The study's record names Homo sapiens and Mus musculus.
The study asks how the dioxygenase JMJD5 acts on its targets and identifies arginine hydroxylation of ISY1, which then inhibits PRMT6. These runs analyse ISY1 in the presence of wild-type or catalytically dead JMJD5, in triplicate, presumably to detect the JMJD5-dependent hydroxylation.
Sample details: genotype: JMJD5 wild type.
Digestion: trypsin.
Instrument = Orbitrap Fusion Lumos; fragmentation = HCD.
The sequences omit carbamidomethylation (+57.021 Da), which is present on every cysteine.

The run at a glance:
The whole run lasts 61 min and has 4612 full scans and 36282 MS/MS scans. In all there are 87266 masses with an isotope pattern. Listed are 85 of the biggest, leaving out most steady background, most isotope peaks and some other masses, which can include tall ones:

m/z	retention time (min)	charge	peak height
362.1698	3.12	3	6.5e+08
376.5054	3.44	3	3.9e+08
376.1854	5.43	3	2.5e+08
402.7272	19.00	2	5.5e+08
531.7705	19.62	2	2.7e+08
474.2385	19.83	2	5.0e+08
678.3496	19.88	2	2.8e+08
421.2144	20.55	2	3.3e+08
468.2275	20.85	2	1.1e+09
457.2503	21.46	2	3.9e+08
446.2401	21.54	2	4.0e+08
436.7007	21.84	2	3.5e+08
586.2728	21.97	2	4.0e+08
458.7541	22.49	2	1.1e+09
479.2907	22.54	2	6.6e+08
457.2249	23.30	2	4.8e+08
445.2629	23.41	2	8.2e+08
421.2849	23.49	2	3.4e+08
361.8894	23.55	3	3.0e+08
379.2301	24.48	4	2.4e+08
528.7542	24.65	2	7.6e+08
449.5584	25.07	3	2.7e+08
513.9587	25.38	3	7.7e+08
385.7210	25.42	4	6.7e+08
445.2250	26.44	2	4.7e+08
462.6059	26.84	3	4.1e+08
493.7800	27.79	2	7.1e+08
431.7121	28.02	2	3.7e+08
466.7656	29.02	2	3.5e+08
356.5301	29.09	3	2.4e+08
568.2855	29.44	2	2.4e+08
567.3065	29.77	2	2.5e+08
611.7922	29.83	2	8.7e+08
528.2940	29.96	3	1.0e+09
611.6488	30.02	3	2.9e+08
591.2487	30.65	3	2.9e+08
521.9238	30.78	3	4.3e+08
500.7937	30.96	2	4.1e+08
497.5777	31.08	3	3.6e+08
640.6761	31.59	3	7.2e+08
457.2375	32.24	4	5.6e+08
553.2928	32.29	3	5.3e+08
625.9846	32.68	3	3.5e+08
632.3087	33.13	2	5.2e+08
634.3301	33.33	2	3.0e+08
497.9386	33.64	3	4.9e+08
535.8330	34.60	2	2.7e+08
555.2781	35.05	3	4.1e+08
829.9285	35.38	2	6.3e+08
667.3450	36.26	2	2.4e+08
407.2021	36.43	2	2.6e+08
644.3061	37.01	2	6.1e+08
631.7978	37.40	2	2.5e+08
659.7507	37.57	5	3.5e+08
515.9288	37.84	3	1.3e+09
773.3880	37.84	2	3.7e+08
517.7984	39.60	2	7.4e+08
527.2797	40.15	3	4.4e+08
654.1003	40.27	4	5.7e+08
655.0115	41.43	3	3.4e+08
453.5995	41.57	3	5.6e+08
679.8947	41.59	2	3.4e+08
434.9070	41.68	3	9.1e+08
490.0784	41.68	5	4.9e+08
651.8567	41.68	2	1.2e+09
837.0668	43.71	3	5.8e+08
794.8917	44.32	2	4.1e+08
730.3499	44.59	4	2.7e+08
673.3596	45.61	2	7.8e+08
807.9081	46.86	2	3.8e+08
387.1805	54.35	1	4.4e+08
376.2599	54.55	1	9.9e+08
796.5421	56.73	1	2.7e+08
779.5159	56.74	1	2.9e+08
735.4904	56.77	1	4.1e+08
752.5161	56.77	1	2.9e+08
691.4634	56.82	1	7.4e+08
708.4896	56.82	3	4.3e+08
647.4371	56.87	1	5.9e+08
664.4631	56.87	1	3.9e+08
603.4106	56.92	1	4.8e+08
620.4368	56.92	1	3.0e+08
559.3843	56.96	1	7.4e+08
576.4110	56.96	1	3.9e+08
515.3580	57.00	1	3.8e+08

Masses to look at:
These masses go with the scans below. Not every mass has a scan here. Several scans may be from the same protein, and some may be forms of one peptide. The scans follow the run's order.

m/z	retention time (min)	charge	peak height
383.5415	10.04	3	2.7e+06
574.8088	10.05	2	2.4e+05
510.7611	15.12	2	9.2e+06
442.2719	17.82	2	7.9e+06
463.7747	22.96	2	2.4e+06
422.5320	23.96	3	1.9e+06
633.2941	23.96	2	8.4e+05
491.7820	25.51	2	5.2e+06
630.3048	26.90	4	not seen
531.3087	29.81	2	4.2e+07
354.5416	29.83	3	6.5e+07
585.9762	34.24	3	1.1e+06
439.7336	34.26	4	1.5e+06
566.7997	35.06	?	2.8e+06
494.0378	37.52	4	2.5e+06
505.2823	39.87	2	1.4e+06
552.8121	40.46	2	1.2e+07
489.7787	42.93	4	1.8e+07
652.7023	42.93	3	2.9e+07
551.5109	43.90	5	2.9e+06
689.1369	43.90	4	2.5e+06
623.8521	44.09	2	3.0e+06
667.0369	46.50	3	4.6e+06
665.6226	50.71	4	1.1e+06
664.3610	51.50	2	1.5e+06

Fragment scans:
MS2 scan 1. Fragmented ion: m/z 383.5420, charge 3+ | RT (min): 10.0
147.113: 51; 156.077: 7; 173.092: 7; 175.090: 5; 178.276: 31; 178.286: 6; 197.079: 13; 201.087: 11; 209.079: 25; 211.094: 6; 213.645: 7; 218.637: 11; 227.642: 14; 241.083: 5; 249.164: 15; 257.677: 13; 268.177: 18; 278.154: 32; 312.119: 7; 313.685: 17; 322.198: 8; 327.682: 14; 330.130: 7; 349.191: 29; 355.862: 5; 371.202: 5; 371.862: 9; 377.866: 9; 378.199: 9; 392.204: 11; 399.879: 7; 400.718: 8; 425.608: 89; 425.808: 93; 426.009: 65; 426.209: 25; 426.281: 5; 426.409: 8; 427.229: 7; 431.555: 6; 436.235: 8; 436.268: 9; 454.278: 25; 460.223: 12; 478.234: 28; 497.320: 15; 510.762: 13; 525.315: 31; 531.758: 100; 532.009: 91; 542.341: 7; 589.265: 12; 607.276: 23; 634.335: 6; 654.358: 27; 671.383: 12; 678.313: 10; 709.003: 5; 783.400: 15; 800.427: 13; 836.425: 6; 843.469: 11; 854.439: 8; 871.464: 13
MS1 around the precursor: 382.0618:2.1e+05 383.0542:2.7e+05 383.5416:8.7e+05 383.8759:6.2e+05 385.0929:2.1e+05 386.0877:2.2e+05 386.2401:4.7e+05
Interpretation: KRVSAEEAMK, 0.99
From: Cyclin-dependent kinase 17 (CDK17, Q00537)
What each peak is:
147.113 → y1
227.642 → b4-NH3++
268.177 → b2-NH3
278.154 → y2
312.119 → AEE-H2O internal
327.682 → b6-NH3++
330.130 → AEE internal
349.191 → y3
377.866 → prec-NH3+++
378.199 → prec-NH3+++ isotope
392.204 → b7-NH3++
400.718 → b7++
427.229 → b8-H2O++
436.235 → b8++
454.278 → b4-NH3
460.223 → y4-H2O
478.234 → y4
510.762 → y9++
525.315 → b5-NH3
542.341 → b5
589.265 → y5-H2O
607.276 → y5
654.358 → b6-NH3
671.383 → b6
678.313 → y6
783.400 → b7-NH3
800.427 → b7
843.469 → a8
854.439 → b8-NH3
871.464 → b8

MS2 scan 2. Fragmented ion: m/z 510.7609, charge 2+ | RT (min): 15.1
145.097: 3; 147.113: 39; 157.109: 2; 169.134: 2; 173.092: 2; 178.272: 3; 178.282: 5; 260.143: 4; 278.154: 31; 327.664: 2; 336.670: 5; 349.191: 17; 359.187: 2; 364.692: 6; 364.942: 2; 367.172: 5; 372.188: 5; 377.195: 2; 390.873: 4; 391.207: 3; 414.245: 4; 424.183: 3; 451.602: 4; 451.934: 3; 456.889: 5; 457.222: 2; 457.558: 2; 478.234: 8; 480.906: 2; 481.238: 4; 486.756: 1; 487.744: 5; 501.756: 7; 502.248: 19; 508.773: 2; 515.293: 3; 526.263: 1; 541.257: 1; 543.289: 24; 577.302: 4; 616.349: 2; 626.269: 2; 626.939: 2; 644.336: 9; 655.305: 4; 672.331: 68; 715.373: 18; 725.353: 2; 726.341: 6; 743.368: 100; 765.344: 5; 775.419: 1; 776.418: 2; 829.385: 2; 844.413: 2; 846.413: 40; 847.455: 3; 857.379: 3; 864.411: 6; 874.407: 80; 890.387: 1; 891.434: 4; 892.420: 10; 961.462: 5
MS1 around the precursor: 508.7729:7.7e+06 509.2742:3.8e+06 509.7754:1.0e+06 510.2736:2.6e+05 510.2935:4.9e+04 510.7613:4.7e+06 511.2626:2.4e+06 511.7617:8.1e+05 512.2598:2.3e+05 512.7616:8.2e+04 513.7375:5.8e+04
Against scan 1, the neutral mass is about 128.10 Da lighter. The peaks in common include scan 1's y1, y2, y3 and y4. Moved by the same mass, divided by the ion's charge: scan 1's b5 to 414.245 (b4 here), b6 to 543.289 (b5 here), b7 to 672.331 (b6 here), b7++ to 336.670 (b6++ here), b8 to 743.368 (b7 here).
Interpretation: RVSAEEAMK, 0.99
From: Cyclin-dependent kinase 17 (CDK17, Q00537)
What each peak is:
147.113 → y1
260.143 → y2-H2O
278.154 → y2
327.664 → b6-H2O++
336.670 → b6++
349.191 → y3
372.188 → b7++
414.245 → b4
478.234 → y4
501.756 → prec-H2O++
502.248 → prec-NH3++
515.293 → a5
526.263 → b5-NH3
543.289 → b5
644.336 → a6
655.305 → b6-NH3
672.331 → b6
715.373 → a7
725.353 → b7-H2O
726.341 → b7-NH3
743.368 → b7
765.344 → y7
846.413 → a8
857.379 → b8-NH3
864.411 → y8
874.407 → b8

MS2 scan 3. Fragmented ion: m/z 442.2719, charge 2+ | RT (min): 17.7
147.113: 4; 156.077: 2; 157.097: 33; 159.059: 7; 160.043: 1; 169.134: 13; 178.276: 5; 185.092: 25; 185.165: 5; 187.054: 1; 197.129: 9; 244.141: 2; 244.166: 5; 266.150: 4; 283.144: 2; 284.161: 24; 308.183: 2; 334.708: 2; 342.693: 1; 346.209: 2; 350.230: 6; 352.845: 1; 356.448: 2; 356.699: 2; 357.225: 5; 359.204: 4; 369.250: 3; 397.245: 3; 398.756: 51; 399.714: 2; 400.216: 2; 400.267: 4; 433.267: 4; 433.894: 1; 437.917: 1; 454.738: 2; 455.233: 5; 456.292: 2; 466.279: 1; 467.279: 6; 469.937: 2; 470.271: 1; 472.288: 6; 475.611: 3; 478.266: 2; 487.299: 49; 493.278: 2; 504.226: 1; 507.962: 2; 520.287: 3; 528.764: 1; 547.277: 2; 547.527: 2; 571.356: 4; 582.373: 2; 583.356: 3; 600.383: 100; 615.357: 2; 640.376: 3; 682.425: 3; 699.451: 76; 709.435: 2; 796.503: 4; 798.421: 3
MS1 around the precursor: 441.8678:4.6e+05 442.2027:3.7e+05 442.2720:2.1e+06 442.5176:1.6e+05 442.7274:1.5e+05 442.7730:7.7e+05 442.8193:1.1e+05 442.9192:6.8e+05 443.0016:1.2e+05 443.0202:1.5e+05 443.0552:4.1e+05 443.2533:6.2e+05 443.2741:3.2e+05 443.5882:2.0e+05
Interpretation: SPVISRPK, 0.99
From: Protein enabled homolog (Enah, Q03173, Mus musculus)
What each peak is:
147.113 → y1
157.097 → a2
169.134 → PV-CO internal
185.092 → b2
197.129 → PV internal
244.141 → SR internal
244.166 → y2
266.150 → b3-H2O
284.161 → b3
350.230 → y6++
357.225 → ISR internal
369.250 → a4
397.245 → b4
398.756 → y7++
400.267 → y3
433.267 → prec-H2O++
456.292 → VISR internal
470.271 → y4-NH3
487.299 → y4
582.373 → y5-H2O
583.356 → y5-NH3
600.383 → y5
640.376 → b6
682.425 → y6-NH3
699.451 → y6
796.503 → y7

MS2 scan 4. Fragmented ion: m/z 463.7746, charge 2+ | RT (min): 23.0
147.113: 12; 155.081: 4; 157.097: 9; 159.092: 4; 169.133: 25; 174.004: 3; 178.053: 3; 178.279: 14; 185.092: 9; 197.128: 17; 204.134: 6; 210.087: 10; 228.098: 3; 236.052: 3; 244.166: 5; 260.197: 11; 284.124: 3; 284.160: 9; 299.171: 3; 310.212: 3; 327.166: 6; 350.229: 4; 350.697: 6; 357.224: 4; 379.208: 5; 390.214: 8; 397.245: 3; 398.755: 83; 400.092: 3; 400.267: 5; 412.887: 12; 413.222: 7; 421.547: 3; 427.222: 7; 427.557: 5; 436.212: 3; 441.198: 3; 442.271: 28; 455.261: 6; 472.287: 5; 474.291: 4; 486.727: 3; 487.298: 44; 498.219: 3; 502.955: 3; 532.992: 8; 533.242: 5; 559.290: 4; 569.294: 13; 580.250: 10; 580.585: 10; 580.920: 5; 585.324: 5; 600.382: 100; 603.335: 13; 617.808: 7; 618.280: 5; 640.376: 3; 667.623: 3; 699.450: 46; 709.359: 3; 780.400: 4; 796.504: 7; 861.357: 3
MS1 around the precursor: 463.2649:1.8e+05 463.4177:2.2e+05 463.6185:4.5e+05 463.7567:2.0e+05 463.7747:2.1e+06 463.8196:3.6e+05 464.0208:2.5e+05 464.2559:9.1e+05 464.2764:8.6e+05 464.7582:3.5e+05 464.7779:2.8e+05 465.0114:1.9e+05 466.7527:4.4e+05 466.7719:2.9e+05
Relative to scan 3, the neutral mass is about 43.01 Da heavier. Shared peaks include that scan's y2, y3, y4, y5, y6, y6++, y7 and y7++. Shifted by that mass: scan 3's b2 to 228.098, b3 to 327.166.
Interpretation: [Carbamyl]-SPVISRPK, 0.90
From: Protein enabled homolog (Enah, Q03173, Mus musculus)
What each peak is:
147.113 → y1
169.133 → PV-CO internal
197.128 → PV internal
210.087 → b2-H2O
228.098 → b2
244.166 → y2
299.171 → a3
310.212 → PVI internal
327.166 → b3
350.229 → y6++
357.224 → ISR internal
397.245 → PVIS internal
398.755 → y7++
400.267 → y3
455.261 → prec-NH3++
487.298 → y4
600.382 → y5
699.450 → y6
796.504 → y7

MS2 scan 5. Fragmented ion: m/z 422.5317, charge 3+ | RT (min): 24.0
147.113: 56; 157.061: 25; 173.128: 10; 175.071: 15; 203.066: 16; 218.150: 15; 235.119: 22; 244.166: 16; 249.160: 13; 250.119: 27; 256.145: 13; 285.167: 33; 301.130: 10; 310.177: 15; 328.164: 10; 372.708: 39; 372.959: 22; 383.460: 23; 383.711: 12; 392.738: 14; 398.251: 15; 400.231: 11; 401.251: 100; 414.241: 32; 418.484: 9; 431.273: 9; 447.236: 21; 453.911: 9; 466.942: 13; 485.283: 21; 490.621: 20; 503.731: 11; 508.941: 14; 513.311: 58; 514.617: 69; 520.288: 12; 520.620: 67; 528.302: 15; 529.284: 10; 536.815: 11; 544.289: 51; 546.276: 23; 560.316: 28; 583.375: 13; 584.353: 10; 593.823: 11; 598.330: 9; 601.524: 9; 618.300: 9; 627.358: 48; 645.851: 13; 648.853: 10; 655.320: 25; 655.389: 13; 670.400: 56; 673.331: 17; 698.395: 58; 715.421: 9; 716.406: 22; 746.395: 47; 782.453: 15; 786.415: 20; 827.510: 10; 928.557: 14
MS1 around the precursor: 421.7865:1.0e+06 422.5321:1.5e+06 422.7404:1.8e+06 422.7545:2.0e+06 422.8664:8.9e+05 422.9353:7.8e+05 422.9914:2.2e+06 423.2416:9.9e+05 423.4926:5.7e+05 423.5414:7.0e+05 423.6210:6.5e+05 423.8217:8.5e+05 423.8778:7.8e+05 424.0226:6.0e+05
Interpretation: SDNYIEPHYK, 0.99
From: Protein FAM83B (FAM83B, Q5T0W9)
What each peak is:
147.113 → y1
175.071 → a2
203.066 → b2
310.177 → y2
328.164 → y5-H2O++
447.236 → y3
544.289 → y4
655.320 → y5-H2O
673.331 → y5
786.415 → y6

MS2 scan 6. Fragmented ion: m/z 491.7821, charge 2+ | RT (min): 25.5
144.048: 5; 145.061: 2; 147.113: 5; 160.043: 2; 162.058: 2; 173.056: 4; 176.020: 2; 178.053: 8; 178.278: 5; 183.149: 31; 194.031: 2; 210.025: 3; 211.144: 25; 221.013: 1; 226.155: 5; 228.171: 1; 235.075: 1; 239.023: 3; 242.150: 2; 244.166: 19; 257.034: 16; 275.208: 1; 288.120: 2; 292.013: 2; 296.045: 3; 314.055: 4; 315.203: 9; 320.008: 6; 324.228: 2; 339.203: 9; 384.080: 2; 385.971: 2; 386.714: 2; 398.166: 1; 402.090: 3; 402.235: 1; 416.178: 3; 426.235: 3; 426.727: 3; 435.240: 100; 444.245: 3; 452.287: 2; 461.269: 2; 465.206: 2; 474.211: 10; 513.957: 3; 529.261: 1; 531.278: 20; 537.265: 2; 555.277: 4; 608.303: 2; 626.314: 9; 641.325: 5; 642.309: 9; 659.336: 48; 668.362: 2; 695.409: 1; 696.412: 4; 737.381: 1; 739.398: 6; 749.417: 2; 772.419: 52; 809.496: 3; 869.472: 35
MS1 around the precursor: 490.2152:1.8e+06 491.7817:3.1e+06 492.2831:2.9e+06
Interpretation: LPLQSEAPK, 0.99
From: Protein FAM83B (FAM83B, Q5T0W9)
What each peak is:
147.113 → y1
183.149 → a2
211.144 → b2
226.155 → y2-H2O
242.150 → LQ internal
244.166 → y2
288.120 → SEA internal
315.203 → y3
324.228 → b3
339.203 → PLQ internal
386.714 → y7++
416.178 → QSEA internal
426.235 → y4-H2O
426.727 → y8-NH3++
435.240 → y8++
444.245 → y4
452.287 → b4
531.278 → y5
555.277 → PLQSE internal
626.314 → PLQSEA internal
641.325 → y6-H2O
642.309 → y6-NH3
659.336 → y6
668.362 → b6
739.398 → b7
772.419 → y7
869.472 → y8

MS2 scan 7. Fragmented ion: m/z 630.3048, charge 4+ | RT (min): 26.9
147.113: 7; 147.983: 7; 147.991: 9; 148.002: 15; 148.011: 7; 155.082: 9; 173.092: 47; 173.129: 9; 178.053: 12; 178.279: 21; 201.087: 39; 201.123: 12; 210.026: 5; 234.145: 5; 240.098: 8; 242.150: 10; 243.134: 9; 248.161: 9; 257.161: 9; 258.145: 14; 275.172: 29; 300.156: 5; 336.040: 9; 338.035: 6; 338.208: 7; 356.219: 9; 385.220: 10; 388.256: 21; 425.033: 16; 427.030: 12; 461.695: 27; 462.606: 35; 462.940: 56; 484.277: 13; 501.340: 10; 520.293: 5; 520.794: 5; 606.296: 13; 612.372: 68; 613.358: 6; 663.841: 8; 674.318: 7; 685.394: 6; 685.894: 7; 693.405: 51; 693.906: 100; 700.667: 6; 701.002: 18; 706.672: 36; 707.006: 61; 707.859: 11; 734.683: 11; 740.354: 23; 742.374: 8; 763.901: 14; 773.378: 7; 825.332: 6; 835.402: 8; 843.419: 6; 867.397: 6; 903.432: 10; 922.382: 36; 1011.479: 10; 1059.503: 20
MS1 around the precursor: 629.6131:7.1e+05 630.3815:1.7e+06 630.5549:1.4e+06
Interpretation: AEVTPSQHGNRTFSYTLEDHTK, 0.90
From: Kelch-like ECH-associated protein 1 (KEAP1, Q14145)
What each peak is:
147.113 → y1
173.092 → a2
201.087 → b2
248.161 → y2
300.156 → b3
385.220 → y3
674.318 → y17+++
706.672 → y18+++
707.006 → y18+++ isotope
740.354 → y19+++
742.374 → y6
773.378 → y20+++
843.419 → y7
903.432 → y15++
1059.503 → y18++

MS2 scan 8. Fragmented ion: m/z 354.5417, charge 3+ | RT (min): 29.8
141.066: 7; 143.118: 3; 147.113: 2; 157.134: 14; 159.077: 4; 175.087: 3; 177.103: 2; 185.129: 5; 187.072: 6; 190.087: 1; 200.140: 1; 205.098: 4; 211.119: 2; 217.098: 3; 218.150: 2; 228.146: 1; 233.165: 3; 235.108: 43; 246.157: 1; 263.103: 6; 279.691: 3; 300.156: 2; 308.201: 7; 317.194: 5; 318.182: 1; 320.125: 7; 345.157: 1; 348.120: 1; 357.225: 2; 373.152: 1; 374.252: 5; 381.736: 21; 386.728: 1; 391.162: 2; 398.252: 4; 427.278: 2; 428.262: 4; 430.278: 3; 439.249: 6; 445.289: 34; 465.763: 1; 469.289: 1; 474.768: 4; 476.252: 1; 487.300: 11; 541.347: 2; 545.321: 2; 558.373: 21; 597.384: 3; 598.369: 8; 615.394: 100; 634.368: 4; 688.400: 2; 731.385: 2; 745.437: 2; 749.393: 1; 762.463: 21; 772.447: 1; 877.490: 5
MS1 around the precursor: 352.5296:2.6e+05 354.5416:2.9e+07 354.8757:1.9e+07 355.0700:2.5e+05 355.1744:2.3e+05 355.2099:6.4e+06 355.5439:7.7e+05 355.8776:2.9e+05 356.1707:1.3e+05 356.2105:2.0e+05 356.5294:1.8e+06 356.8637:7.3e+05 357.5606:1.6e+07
Interpretation: LADFGLARAK, 0.99
From: Cyclin-dependent kinase 17 (CDK17, Q00537) (or a close relative)
What each peak is:
147.113 → y1
157.134 → a2
159.077 → AD-CO internal
177.103 → FG-CO internal
185.129 → b2
187.072 → AD internal
200.140 → y2-H2O
205.098 → FG internal
218.150 → y2
228.146 → AR internal
235.108 → DF-CO internal
263.103 → DF internal
279.691 → y5++
300.156 → b3
308.201 → y6++
318.182 → FGL internal
320.125 → DFG internal
357.225 → y3-NH3
374.252 → y3
381.736 → y7++
391.162 → ADFG internal
398.252 → GLAR internal
427.278 → y4-H2O
428.262 → y4-NH3
439.249 → y8++
445.289 → y4
465.763 → y9-H2O++
474.768 → y9++
541.347 → y5-NH3
558.373 → y5
598.369 → y6-NH3
615.394 → y6
745.437 → y7-NH3
762.463 → y7
877.490 → y8

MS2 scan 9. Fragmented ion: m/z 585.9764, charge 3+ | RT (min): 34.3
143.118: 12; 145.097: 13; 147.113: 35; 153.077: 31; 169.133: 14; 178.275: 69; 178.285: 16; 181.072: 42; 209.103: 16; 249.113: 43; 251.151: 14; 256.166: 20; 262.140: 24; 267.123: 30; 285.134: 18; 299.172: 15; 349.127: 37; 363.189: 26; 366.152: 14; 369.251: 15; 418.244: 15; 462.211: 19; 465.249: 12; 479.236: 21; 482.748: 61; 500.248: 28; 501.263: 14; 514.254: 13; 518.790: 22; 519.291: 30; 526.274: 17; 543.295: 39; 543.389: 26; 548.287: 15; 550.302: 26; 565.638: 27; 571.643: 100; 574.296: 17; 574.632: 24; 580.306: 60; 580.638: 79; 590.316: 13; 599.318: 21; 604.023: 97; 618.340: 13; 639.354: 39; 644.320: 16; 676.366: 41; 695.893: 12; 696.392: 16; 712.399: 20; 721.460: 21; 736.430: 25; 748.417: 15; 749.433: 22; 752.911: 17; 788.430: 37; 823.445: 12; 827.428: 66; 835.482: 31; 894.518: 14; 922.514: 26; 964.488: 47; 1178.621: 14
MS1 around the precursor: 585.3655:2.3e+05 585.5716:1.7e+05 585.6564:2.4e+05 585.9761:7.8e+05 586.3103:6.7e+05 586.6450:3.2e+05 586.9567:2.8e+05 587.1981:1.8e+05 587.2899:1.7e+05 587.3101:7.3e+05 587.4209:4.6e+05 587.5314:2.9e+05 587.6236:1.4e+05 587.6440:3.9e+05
Interpretation: [Carbamyl]-HANIVTLHDIVHTDK, 0.90
From: Cyclin-dependent kinase 17 (CDK17, Q00537)
What each peak is:
147.113 → y1
153.077 → a1
181.072 → b1
262.140 → y2
299.172 → ANI internal
349.127 → b3-NH3
363.189 → y3
366.152 → b3
462.211 → b4-NH3
465.249 → b8++
479.236 → b4
482.748 → y8++
500.248 → y4
514.254 → b9-NH3++
580.306 → prec-NH3+++
580.638 → prec-NH3+++ isotope
599.318 → y5
639.354 → y11++
695.893 → y12++
696.392 → y12++ isotope
712.399 → y6
752.911 → y13++
788.430 → y14++
827.428 → y7
964.488 → y8
1178.621 → y10

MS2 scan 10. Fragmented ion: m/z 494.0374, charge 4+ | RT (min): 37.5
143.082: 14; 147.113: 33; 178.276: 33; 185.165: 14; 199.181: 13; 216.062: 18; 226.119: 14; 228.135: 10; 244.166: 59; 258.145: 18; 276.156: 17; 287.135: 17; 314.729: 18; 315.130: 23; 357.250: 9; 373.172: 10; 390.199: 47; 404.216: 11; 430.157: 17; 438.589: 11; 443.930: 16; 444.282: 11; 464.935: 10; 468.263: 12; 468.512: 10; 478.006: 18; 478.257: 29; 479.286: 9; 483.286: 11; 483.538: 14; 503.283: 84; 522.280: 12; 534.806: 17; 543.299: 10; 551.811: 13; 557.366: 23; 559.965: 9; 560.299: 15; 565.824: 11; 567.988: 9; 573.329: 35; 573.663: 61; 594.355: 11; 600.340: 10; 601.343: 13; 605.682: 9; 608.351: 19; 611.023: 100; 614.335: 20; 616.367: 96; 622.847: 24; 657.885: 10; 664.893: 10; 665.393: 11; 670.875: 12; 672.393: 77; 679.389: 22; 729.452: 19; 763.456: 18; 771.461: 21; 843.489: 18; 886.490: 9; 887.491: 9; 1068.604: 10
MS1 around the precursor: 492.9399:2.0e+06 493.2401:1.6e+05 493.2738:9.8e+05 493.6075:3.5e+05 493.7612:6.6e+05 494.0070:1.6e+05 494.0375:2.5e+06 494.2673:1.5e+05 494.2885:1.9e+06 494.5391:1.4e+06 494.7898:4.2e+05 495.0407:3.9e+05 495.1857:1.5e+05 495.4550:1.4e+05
Interpretation: [Carbamyl]-VLHRDLKPQNLLINEK, 0.55
From: Cyclin-dependent kinase 17 (CDK17, Q00537), if the peptide is right
What each peak is:
143.082 → b1
147.113 → y1
226.119 → PQ internal
228.135 → NL internal
258.145 → y2-H2O
276.156 → y2
373.172 → y3-NH3
390.199 → y3
503.283 → y4
522.280 → LHRD internal
534.806 → y9++
565.824 → b9++
573.329 → y14+++
573.663 → y14+++ isotope
611.023 → y15+++
614.335 → b10-NH3++
616.367 → y5
622.847 → b10++
670.875 → b11-NH3++
679.389 → b11++
729.452 → y6
843.489 → y7
1068.604 → y9

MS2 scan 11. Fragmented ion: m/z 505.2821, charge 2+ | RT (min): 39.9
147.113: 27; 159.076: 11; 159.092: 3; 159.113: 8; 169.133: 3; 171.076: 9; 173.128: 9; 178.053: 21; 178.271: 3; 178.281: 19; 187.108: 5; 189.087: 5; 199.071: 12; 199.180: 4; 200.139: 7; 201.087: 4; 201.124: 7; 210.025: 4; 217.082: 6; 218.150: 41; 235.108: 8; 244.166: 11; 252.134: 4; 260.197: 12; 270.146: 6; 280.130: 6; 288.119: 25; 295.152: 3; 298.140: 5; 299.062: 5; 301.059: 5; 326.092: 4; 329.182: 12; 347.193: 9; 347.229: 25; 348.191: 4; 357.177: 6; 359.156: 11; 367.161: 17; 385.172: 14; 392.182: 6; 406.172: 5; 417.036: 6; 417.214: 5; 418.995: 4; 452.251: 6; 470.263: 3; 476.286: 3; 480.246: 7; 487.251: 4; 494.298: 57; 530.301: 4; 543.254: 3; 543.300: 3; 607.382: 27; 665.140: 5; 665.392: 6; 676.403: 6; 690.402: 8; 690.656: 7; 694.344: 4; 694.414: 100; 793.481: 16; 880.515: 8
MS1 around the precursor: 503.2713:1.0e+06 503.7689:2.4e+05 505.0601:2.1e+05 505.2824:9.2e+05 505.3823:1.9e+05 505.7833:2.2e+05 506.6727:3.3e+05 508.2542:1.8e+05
Interpretation: ESVSIFSLK, 0.99
From: Cyclin-dependent kinase 17 (CDK17, Q00537)
What each peak is:
147.113 → y1
159.113 → SV-CO internal
173.128 → SI-CO internal
187.108 → SV internal
189.087 → a2
199.071 → b2-H2O
201.124 → SI internal
217.082 → b2
235.108 → FS internal
260.197 → y2
298.140 → b3-H2O
347.229 → y3
348.191 → SIF internal
385.172 → b4-H2O
476.286 → y4-H2O
494.298 → y4
607.382 → y5
676.403 → y6-H2O
694.414 → y6
793.481 → y7
880.515 → y8

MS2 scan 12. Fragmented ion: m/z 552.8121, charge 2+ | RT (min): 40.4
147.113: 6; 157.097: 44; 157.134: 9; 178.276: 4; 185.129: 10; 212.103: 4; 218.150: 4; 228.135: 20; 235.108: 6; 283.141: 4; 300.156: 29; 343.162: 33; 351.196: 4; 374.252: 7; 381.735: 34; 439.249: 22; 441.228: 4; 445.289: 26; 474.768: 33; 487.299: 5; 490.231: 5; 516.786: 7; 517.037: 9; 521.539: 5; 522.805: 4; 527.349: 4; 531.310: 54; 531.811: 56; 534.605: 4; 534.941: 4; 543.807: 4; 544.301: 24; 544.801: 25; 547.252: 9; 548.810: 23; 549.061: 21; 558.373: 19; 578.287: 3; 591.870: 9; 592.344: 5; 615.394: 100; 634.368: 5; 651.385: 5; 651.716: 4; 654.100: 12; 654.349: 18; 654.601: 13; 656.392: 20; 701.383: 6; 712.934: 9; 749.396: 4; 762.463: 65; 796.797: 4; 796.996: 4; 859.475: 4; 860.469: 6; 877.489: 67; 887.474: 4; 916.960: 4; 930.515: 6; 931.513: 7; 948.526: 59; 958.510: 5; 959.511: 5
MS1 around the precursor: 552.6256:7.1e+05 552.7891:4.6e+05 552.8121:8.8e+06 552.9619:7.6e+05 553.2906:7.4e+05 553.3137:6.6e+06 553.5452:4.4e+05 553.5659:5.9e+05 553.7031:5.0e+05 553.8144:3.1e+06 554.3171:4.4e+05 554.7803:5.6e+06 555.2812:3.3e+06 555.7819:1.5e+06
Against scan 8, the neutral mass is about 43.01 Da heavier. Recurring here: scan 8's y4, y5, y6, y7, y7++, y8, y8++ and y9++. Moved by the same mass: that scan's b2 to 228.135, b3 to 343.162.
Interpretation: [Carbamyl]-LADFGLARAK, 0.85
From: Cyclin-dependent kinase 17 (CDK17, Q00537) (or a close relative)
What each peak is:
147.113 → y1
157.097 → b1
157.134 → LA-CO internal
185.129 → LA internal
218.150 → y2
228.135 → b2
343.162 → b3
374.252 → y3
381.735 → y7++
439.249 → y8++
445.289 → y4
474.768 → y9++
490.231 → b4
543.807 → prec-H2O++
544.301 → prec-NH3++
544.801 → prec-NH3++ isotope
547.252 → b5
558.373 → y5
615.394 → y6
762.463 → y7
859.475 → y8-H2O
860.469 → y8-NH3
877.489 → y8
887.474 → b8
930.515 → y9-H2O
931.513 → y9-H2O isotope
948.526 → y9
958.510 → b9
959.511 → b9 isotope

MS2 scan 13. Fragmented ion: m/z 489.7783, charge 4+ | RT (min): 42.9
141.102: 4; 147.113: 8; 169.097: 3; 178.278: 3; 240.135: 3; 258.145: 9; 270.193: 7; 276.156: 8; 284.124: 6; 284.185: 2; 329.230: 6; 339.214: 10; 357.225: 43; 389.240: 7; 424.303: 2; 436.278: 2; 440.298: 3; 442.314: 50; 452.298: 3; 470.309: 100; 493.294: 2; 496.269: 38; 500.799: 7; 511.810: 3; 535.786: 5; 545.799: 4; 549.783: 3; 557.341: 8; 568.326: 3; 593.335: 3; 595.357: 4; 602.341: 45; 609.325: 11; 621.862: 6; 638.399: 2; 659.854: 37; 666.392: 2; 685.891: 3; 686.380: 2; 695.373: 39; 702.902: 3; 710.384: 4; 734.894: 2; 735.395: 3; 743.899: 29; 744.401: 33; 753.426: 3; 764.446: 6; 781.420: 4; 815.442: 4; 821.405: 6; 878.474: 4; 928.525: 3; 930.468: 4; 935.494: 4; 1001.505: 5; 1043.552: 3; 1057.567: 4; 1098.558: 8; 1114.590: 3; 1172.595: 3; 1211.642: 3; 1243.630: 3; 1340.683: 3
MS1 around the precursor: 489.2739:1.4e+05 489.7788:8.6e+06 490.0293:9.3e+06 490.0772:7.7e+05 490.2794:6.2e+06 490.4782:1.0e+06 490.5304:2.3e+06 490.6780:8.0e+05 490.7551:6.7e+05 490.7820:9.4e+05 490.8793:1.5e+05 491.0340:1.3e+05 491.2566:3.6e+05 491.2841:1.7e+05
Interpretation: RLSLPADIRIPDGYLEK, 0.99
From: Cyclin-dependent kinase 17 (CDK17, Q00537)
What each peak is:
141.102 → PA-CO internal
147.113 → y1
169.097 → PA internal
258.145 → y2-H2O
270.193 → b2
276.156 → y2
284.124 → PAD internal
284.185 → b5++
329.230 → a3
339.214 → b3-H2O
357.225 → b3
389.240 → y3
442.314 → a4
452.298 → b4-H2O
470.309 → b4
496.269 → y13+++
511.810 → b9++
545.799 → y9++
593.335 → y10-H2O++
602.341 → y10++
609.325 → y5
638.399 → b6
659.854 → y11++
666.392 → PADIRI internal
695.373 → y12++
702.902 → b13++
734.894 → y13-H2O++
735.395 → y13-H2O++ isotope
743.899 → y13++
744.401 → y13++ isotope
753.426 → b7
821.405 → y7

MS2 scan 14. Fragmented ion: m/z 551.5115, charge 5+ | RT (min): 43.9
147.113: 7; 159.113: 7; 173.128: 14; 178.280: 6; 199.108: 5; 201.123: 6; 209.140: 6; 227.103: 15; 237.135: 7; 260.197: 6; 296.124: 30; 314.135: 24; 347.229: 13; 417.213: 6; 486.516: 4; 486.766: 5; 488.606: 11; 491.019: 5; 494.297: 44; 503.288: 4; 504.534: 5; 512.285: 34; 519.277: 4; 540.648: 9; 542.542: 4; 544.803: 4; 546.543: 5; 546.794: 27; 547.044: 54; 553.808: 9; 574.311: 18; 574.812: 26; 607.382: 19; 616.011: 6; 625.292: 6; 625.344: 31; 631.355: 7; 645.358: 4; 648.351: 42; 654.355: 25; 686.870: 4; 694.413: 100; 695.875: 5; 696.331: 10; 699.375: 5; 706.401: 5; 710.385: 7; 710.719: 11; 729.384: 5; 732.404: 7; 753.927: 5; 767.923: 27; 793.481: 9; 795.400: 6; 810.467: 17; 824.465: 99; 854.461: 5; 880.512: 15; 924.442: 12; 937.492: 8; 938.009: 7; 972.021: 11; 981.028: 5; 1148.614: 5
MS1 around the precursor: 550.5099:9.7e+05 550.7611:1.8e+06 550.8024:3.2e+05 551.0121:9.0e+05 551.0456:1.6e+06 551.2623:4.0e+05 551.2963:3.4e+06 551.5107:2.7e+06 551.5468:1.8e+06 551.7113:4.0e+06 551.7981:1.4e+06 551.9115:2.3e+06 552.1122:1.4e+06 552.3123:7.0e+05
Against scan 11, this peptide measures about 1743.97 Da heavier. The peaks in common include scan 11's y1, y2, y3, y4, y5, y6, y7 and y8.
Interpretation: HVYFRSLGPRIHALPESVSIFSLK, 0.99
From: Cyclin-dependent kinase 17 (CDK17, Q00537)
What each peak is:
147.113 → y1
173.128 → SL-CO internal
199.108 → PE-CO internal
201.123 → SL internal
209.140 → a2
227.103 → PE internal
237.135 → b2
260.197 → y2
296.124 → PES-H2O internal
314.135 → PES internal
347.229 → y3
488.606 → b12+++
494.297 → y4
512.285 → b13+++
544.803 → y10-H2O++
553.808 → y10++
607.382 → y5
625.344 → b16+++
654.355 → b17+++
694.413 → y6
732.404 → b12++
767.923 → b13++
793.481 → y7
824.465 → b14++
880.512 → y8
972.021 → b17-H2O++
981.028 → b17++

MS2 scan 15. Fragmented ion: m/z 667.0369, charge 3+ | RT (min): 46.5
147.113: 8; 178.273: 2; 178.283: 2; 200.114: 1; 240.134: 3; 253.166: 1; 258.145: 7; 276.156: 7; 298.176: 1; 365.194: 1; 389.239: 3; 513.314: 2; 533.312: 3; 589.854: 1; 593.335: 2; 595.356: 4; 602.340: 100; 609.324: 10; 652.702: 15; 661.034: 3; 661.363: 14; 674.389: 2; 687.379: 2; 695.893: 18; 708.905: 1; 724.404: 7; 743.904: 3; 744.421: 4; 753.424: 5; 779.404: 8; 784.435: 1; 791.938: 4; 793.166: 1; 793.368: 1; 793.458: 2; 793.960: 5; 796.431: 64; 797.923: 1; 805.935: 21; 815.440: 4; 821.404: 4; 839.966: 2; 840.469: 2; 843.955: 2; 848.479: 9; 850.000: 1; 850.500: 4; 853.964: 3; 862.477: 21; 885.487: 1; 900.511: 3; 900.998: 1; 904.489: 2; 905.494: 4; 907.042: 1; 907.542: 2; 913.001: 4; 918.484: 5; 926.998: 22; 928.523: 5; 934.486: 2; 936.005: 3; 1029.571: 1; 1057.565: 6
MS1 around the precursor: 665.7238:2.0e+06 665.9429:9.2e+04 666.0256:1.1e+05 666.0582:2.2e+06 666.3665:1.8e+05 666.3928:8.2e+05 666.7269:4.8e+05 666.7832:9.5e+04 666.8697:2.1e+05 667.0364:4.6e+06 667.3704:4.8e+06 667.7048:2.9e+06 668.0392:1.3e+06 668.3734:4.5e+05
Against scan 13, this peptide measures about 43.00 Da heavier. Recurring here: that scan's y1, y2, y3, y5, y7, y10++ and y13++. Shifted by that mass, divided by the ion's charge: scan 13's b4 to 513.314, b7 to 796.431, b9++ to 533.312, b13++ to 724.404.
Interpretation: [Carbamyl]-RLSLPADIRIPDGYLEK, 0.75
From: Cyclin-dependent kinase 17 (CDK17, Q00537), if the peptide is right
What each peak is:
147.113 → y1
200.114 → b1
258.145 → y2-H2O
276.156 → y2
298.176 → SLP internal
389.239 → y3
513.314 → b4
533.312 → b9++
589.854 → b10++
593.335 → b5-NH3
602.340 → y10++
609.324 → y5
661.034 → prec-H2O+++
661.363 → prec-NH3+++
687.379 → b12-NH3++
695.893 → b12++
724.404 → b13++
743.904 → y13++
779.404 → b7-NH3
796.431 → b7
805.935 → b14++
821.404 → y7
843.955 → y15++
853.964 → b15-NH3++
862.477 → b15++
918.484 → b16-NH3++
926.998 → b16++
934.486 → y8

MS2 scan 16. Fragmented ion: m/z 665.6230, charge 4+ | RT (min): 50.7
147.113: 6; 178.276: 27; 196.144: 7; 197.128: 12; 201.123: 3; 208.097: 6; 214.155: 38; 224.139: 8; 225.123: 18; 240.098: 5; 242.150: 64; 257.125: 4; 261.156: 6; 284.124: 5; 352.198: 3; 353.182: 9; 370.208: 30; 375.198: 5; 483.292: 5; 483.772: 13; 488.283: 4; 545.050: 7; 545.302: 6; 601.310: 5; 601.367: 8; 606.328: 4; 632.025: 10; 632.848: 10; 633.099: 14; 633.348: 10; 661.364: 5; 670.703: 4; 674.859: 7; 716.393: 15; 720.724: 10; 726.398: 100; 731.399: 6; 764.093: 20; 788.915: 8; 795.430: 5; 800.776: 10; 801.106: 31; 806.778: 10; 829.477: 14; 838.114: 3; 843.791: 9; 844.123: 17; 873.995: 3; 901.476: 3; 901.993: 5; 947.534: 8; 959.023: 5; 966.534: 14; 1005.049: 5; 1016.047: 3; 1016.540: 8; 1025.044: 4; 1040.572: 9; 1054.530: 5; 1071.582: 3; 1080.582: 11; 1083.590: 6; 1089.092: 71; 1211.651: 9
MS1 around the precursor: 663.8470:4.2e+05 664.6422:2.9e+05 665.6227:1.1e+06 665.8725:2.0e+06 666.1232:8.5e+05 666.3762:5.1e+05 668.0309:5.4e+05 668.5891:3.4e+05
Interpretation: LQQLPADFGRLVNLQHLDLLNNK, 0.99
From: Leucine-rich repeat-containing protein 59 (LRRC59, Q96AG4)
What each peak is:
147.113 → y1
214.155 → a2
224.139 → b2-H2O
225.123 → b2-NH3
242.150 → b2
257.125 → QQ internal
261.156 → y2
284.124 → PAD internal
352.198 → b3-H2O
353.182 → b3-NH3
370.208 → b3
375.198 → y3
483.292 → b4
483.772 → y8++
488.283 → y4
601.367 → y5
632.025 → y16+++
661.364 → y11++
716.393 → y6
726.398 → y19+++
764.093 → y20+++
806.778 → y21+++
829.477 → y7
873.995 → y15++
947.534 → y16++
966.534 → y8
1005.049 → y17++
1040.572 → y18++
1080.582 → y19-NH3++
1089.092 → y19++

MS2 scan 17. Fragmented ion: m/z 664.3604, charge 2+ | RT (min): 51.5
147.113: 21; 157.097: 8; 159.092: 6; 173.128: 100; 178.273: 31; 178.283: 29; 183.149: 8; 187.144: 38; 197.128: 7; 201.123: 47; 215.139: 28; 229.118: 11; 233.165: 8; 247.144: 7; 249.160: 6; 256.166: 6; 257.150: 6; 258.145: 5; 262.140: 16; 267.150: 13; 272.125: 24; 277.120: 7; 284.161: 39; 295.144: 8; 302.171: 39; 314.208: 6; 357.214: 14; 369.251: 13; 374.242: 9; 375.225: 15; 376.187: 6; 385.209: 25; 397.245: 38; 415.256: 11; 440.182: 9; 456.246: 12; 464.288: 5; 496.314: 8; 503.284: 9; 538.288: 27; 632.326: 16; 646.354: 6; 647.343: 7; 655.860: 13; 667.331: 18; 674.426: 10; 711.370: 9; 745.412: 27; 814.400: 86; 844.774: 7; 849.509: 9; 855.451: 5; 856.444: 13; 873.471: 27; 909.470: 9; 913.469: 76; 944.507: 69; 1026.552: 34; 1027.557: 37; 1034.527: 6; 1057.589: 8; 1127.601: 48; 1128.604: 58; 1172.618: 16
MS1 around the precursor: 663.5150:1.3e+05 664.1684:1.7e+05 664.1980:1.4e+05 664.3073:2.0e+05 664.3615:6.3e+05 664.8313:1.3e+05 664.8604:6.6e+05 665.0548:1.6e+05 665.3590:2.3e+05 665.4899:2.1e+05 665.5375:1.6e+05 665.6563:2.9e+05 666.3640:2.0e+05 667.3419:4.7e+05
Interpretation: SLTLVFEYLDK, 0.99
From: Cyclin-dependent kinase 17 (CDK17, Q00537) (or a close relative)
What each peak is:
147.113 → y1
173.128 → a2
187.144 → LT-CO internal
197.128 → LT-H2O internal
201.123 → b2
215.139 → LT internal
229.118 → LD internal
247.144 → VF internal
262.140 → y2
277.120 → FE internal
284.161 → b3-H2O
302.171 → b3
314.208 → TLV internal
357.214 → y3-H2O
375.225 → y3
376.187 → VFE internal
397.245 → b4-H2O
415.256 → b4
440.182 → FEY internal
496.314 → b5-H2O
538.288 → y4
667.331 → y5
814.400 → y6
913.469 → y7
1026.552 → y8
1027.557 → y8 isotope
1127.601 → y9
1128.604 → y9 isotope

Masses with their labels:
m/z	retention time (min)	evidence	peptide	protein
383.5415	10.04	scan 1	KRVSAEEAMK	CDK17
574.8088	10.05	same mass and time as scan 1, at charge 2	KRVSAEEAMK	CDK17
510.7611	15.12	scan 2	RVSAEEAMK	CDK17
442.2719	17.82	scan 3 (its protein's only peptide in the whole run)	SPVISRPK	Enah (rests on one peptide)
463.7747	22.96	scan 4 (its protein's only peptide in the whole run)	[Carbamyl]-SPVISRPK	Enah (rests on one peptide)
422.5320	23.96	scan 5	SDNYIEPHYK	FAM83B
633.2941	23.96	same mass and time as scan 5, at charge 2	SDNYIEPHYK	FAM83B
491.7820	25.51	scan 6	LPLQSEAPK	FAM83B
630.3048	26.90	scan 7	AEVTPSQHGNRTFSYTLEDHTK	KEAP1
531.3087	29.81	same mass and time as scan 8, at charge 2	LADFGLARAK	CDK17 (or a close relative)
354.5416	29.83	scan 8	LADFGLARAK	CDK17 (or a close relative)
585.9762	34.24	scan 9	[Carbamyl]-HANIVTLHDIVHTDK	CDK17
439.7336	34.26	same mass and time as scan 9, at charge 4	[Carbamyl]-HANIVTLHDIVHTDK	CDK17
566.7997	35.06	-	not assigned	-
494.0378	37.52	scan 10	[Carbamyl]-VLHRDLKPQNLLINEK (uncertain)	CDK17, if the peptide is right
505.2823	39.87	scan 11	ESVSIFSLK	CDK17
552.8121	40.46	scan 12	[Carbamyl]-LADFGLARAK	CDK17 (or a close relative)
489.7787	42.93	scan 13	RLSLPADIRIPDGYLEK	CDK17
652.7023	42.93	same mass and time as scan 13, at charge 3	RLSLPADIRIPDGYLEK	CDK17
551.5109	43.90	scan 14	HVYFRSLGPRIHALPESVSIFSLK	CDK17
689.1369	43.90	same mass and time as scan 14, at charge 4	HVYFRSLGPRIHALPESVSIFSLK	CDK17
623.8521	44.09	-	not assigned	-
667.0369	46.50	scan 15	[Carbamyl]-RLSLPADIRIPDGYLEK (uncertain)	CDK17, if the peptide is right
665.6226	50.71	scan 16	LQQLPADFGRLVNLQHLDLLNNK	LRRC59
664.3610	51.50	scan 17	SLTLVFEYLDK	CDK17 (or a close relative)

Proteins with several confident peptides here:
- Scans 1, 2, 8, 9, 11, 12, 13, 14 and 17: 8 peptides of Cyclin-dependent kinase 17 (CDK17, Q00537). These scans cover residues 144-160, 247-272, 329-338 and 460-493 of its 523 residues. 2 of the peptides could also come from a close relative. Scans 10 and 15 may belong here too.
- Scans 5 and 6: 2 peptides of Protein FAM83B (FAM83B, Q5T0W9). These scans cover residues 16-25 and 602-610 of its 1011 residues.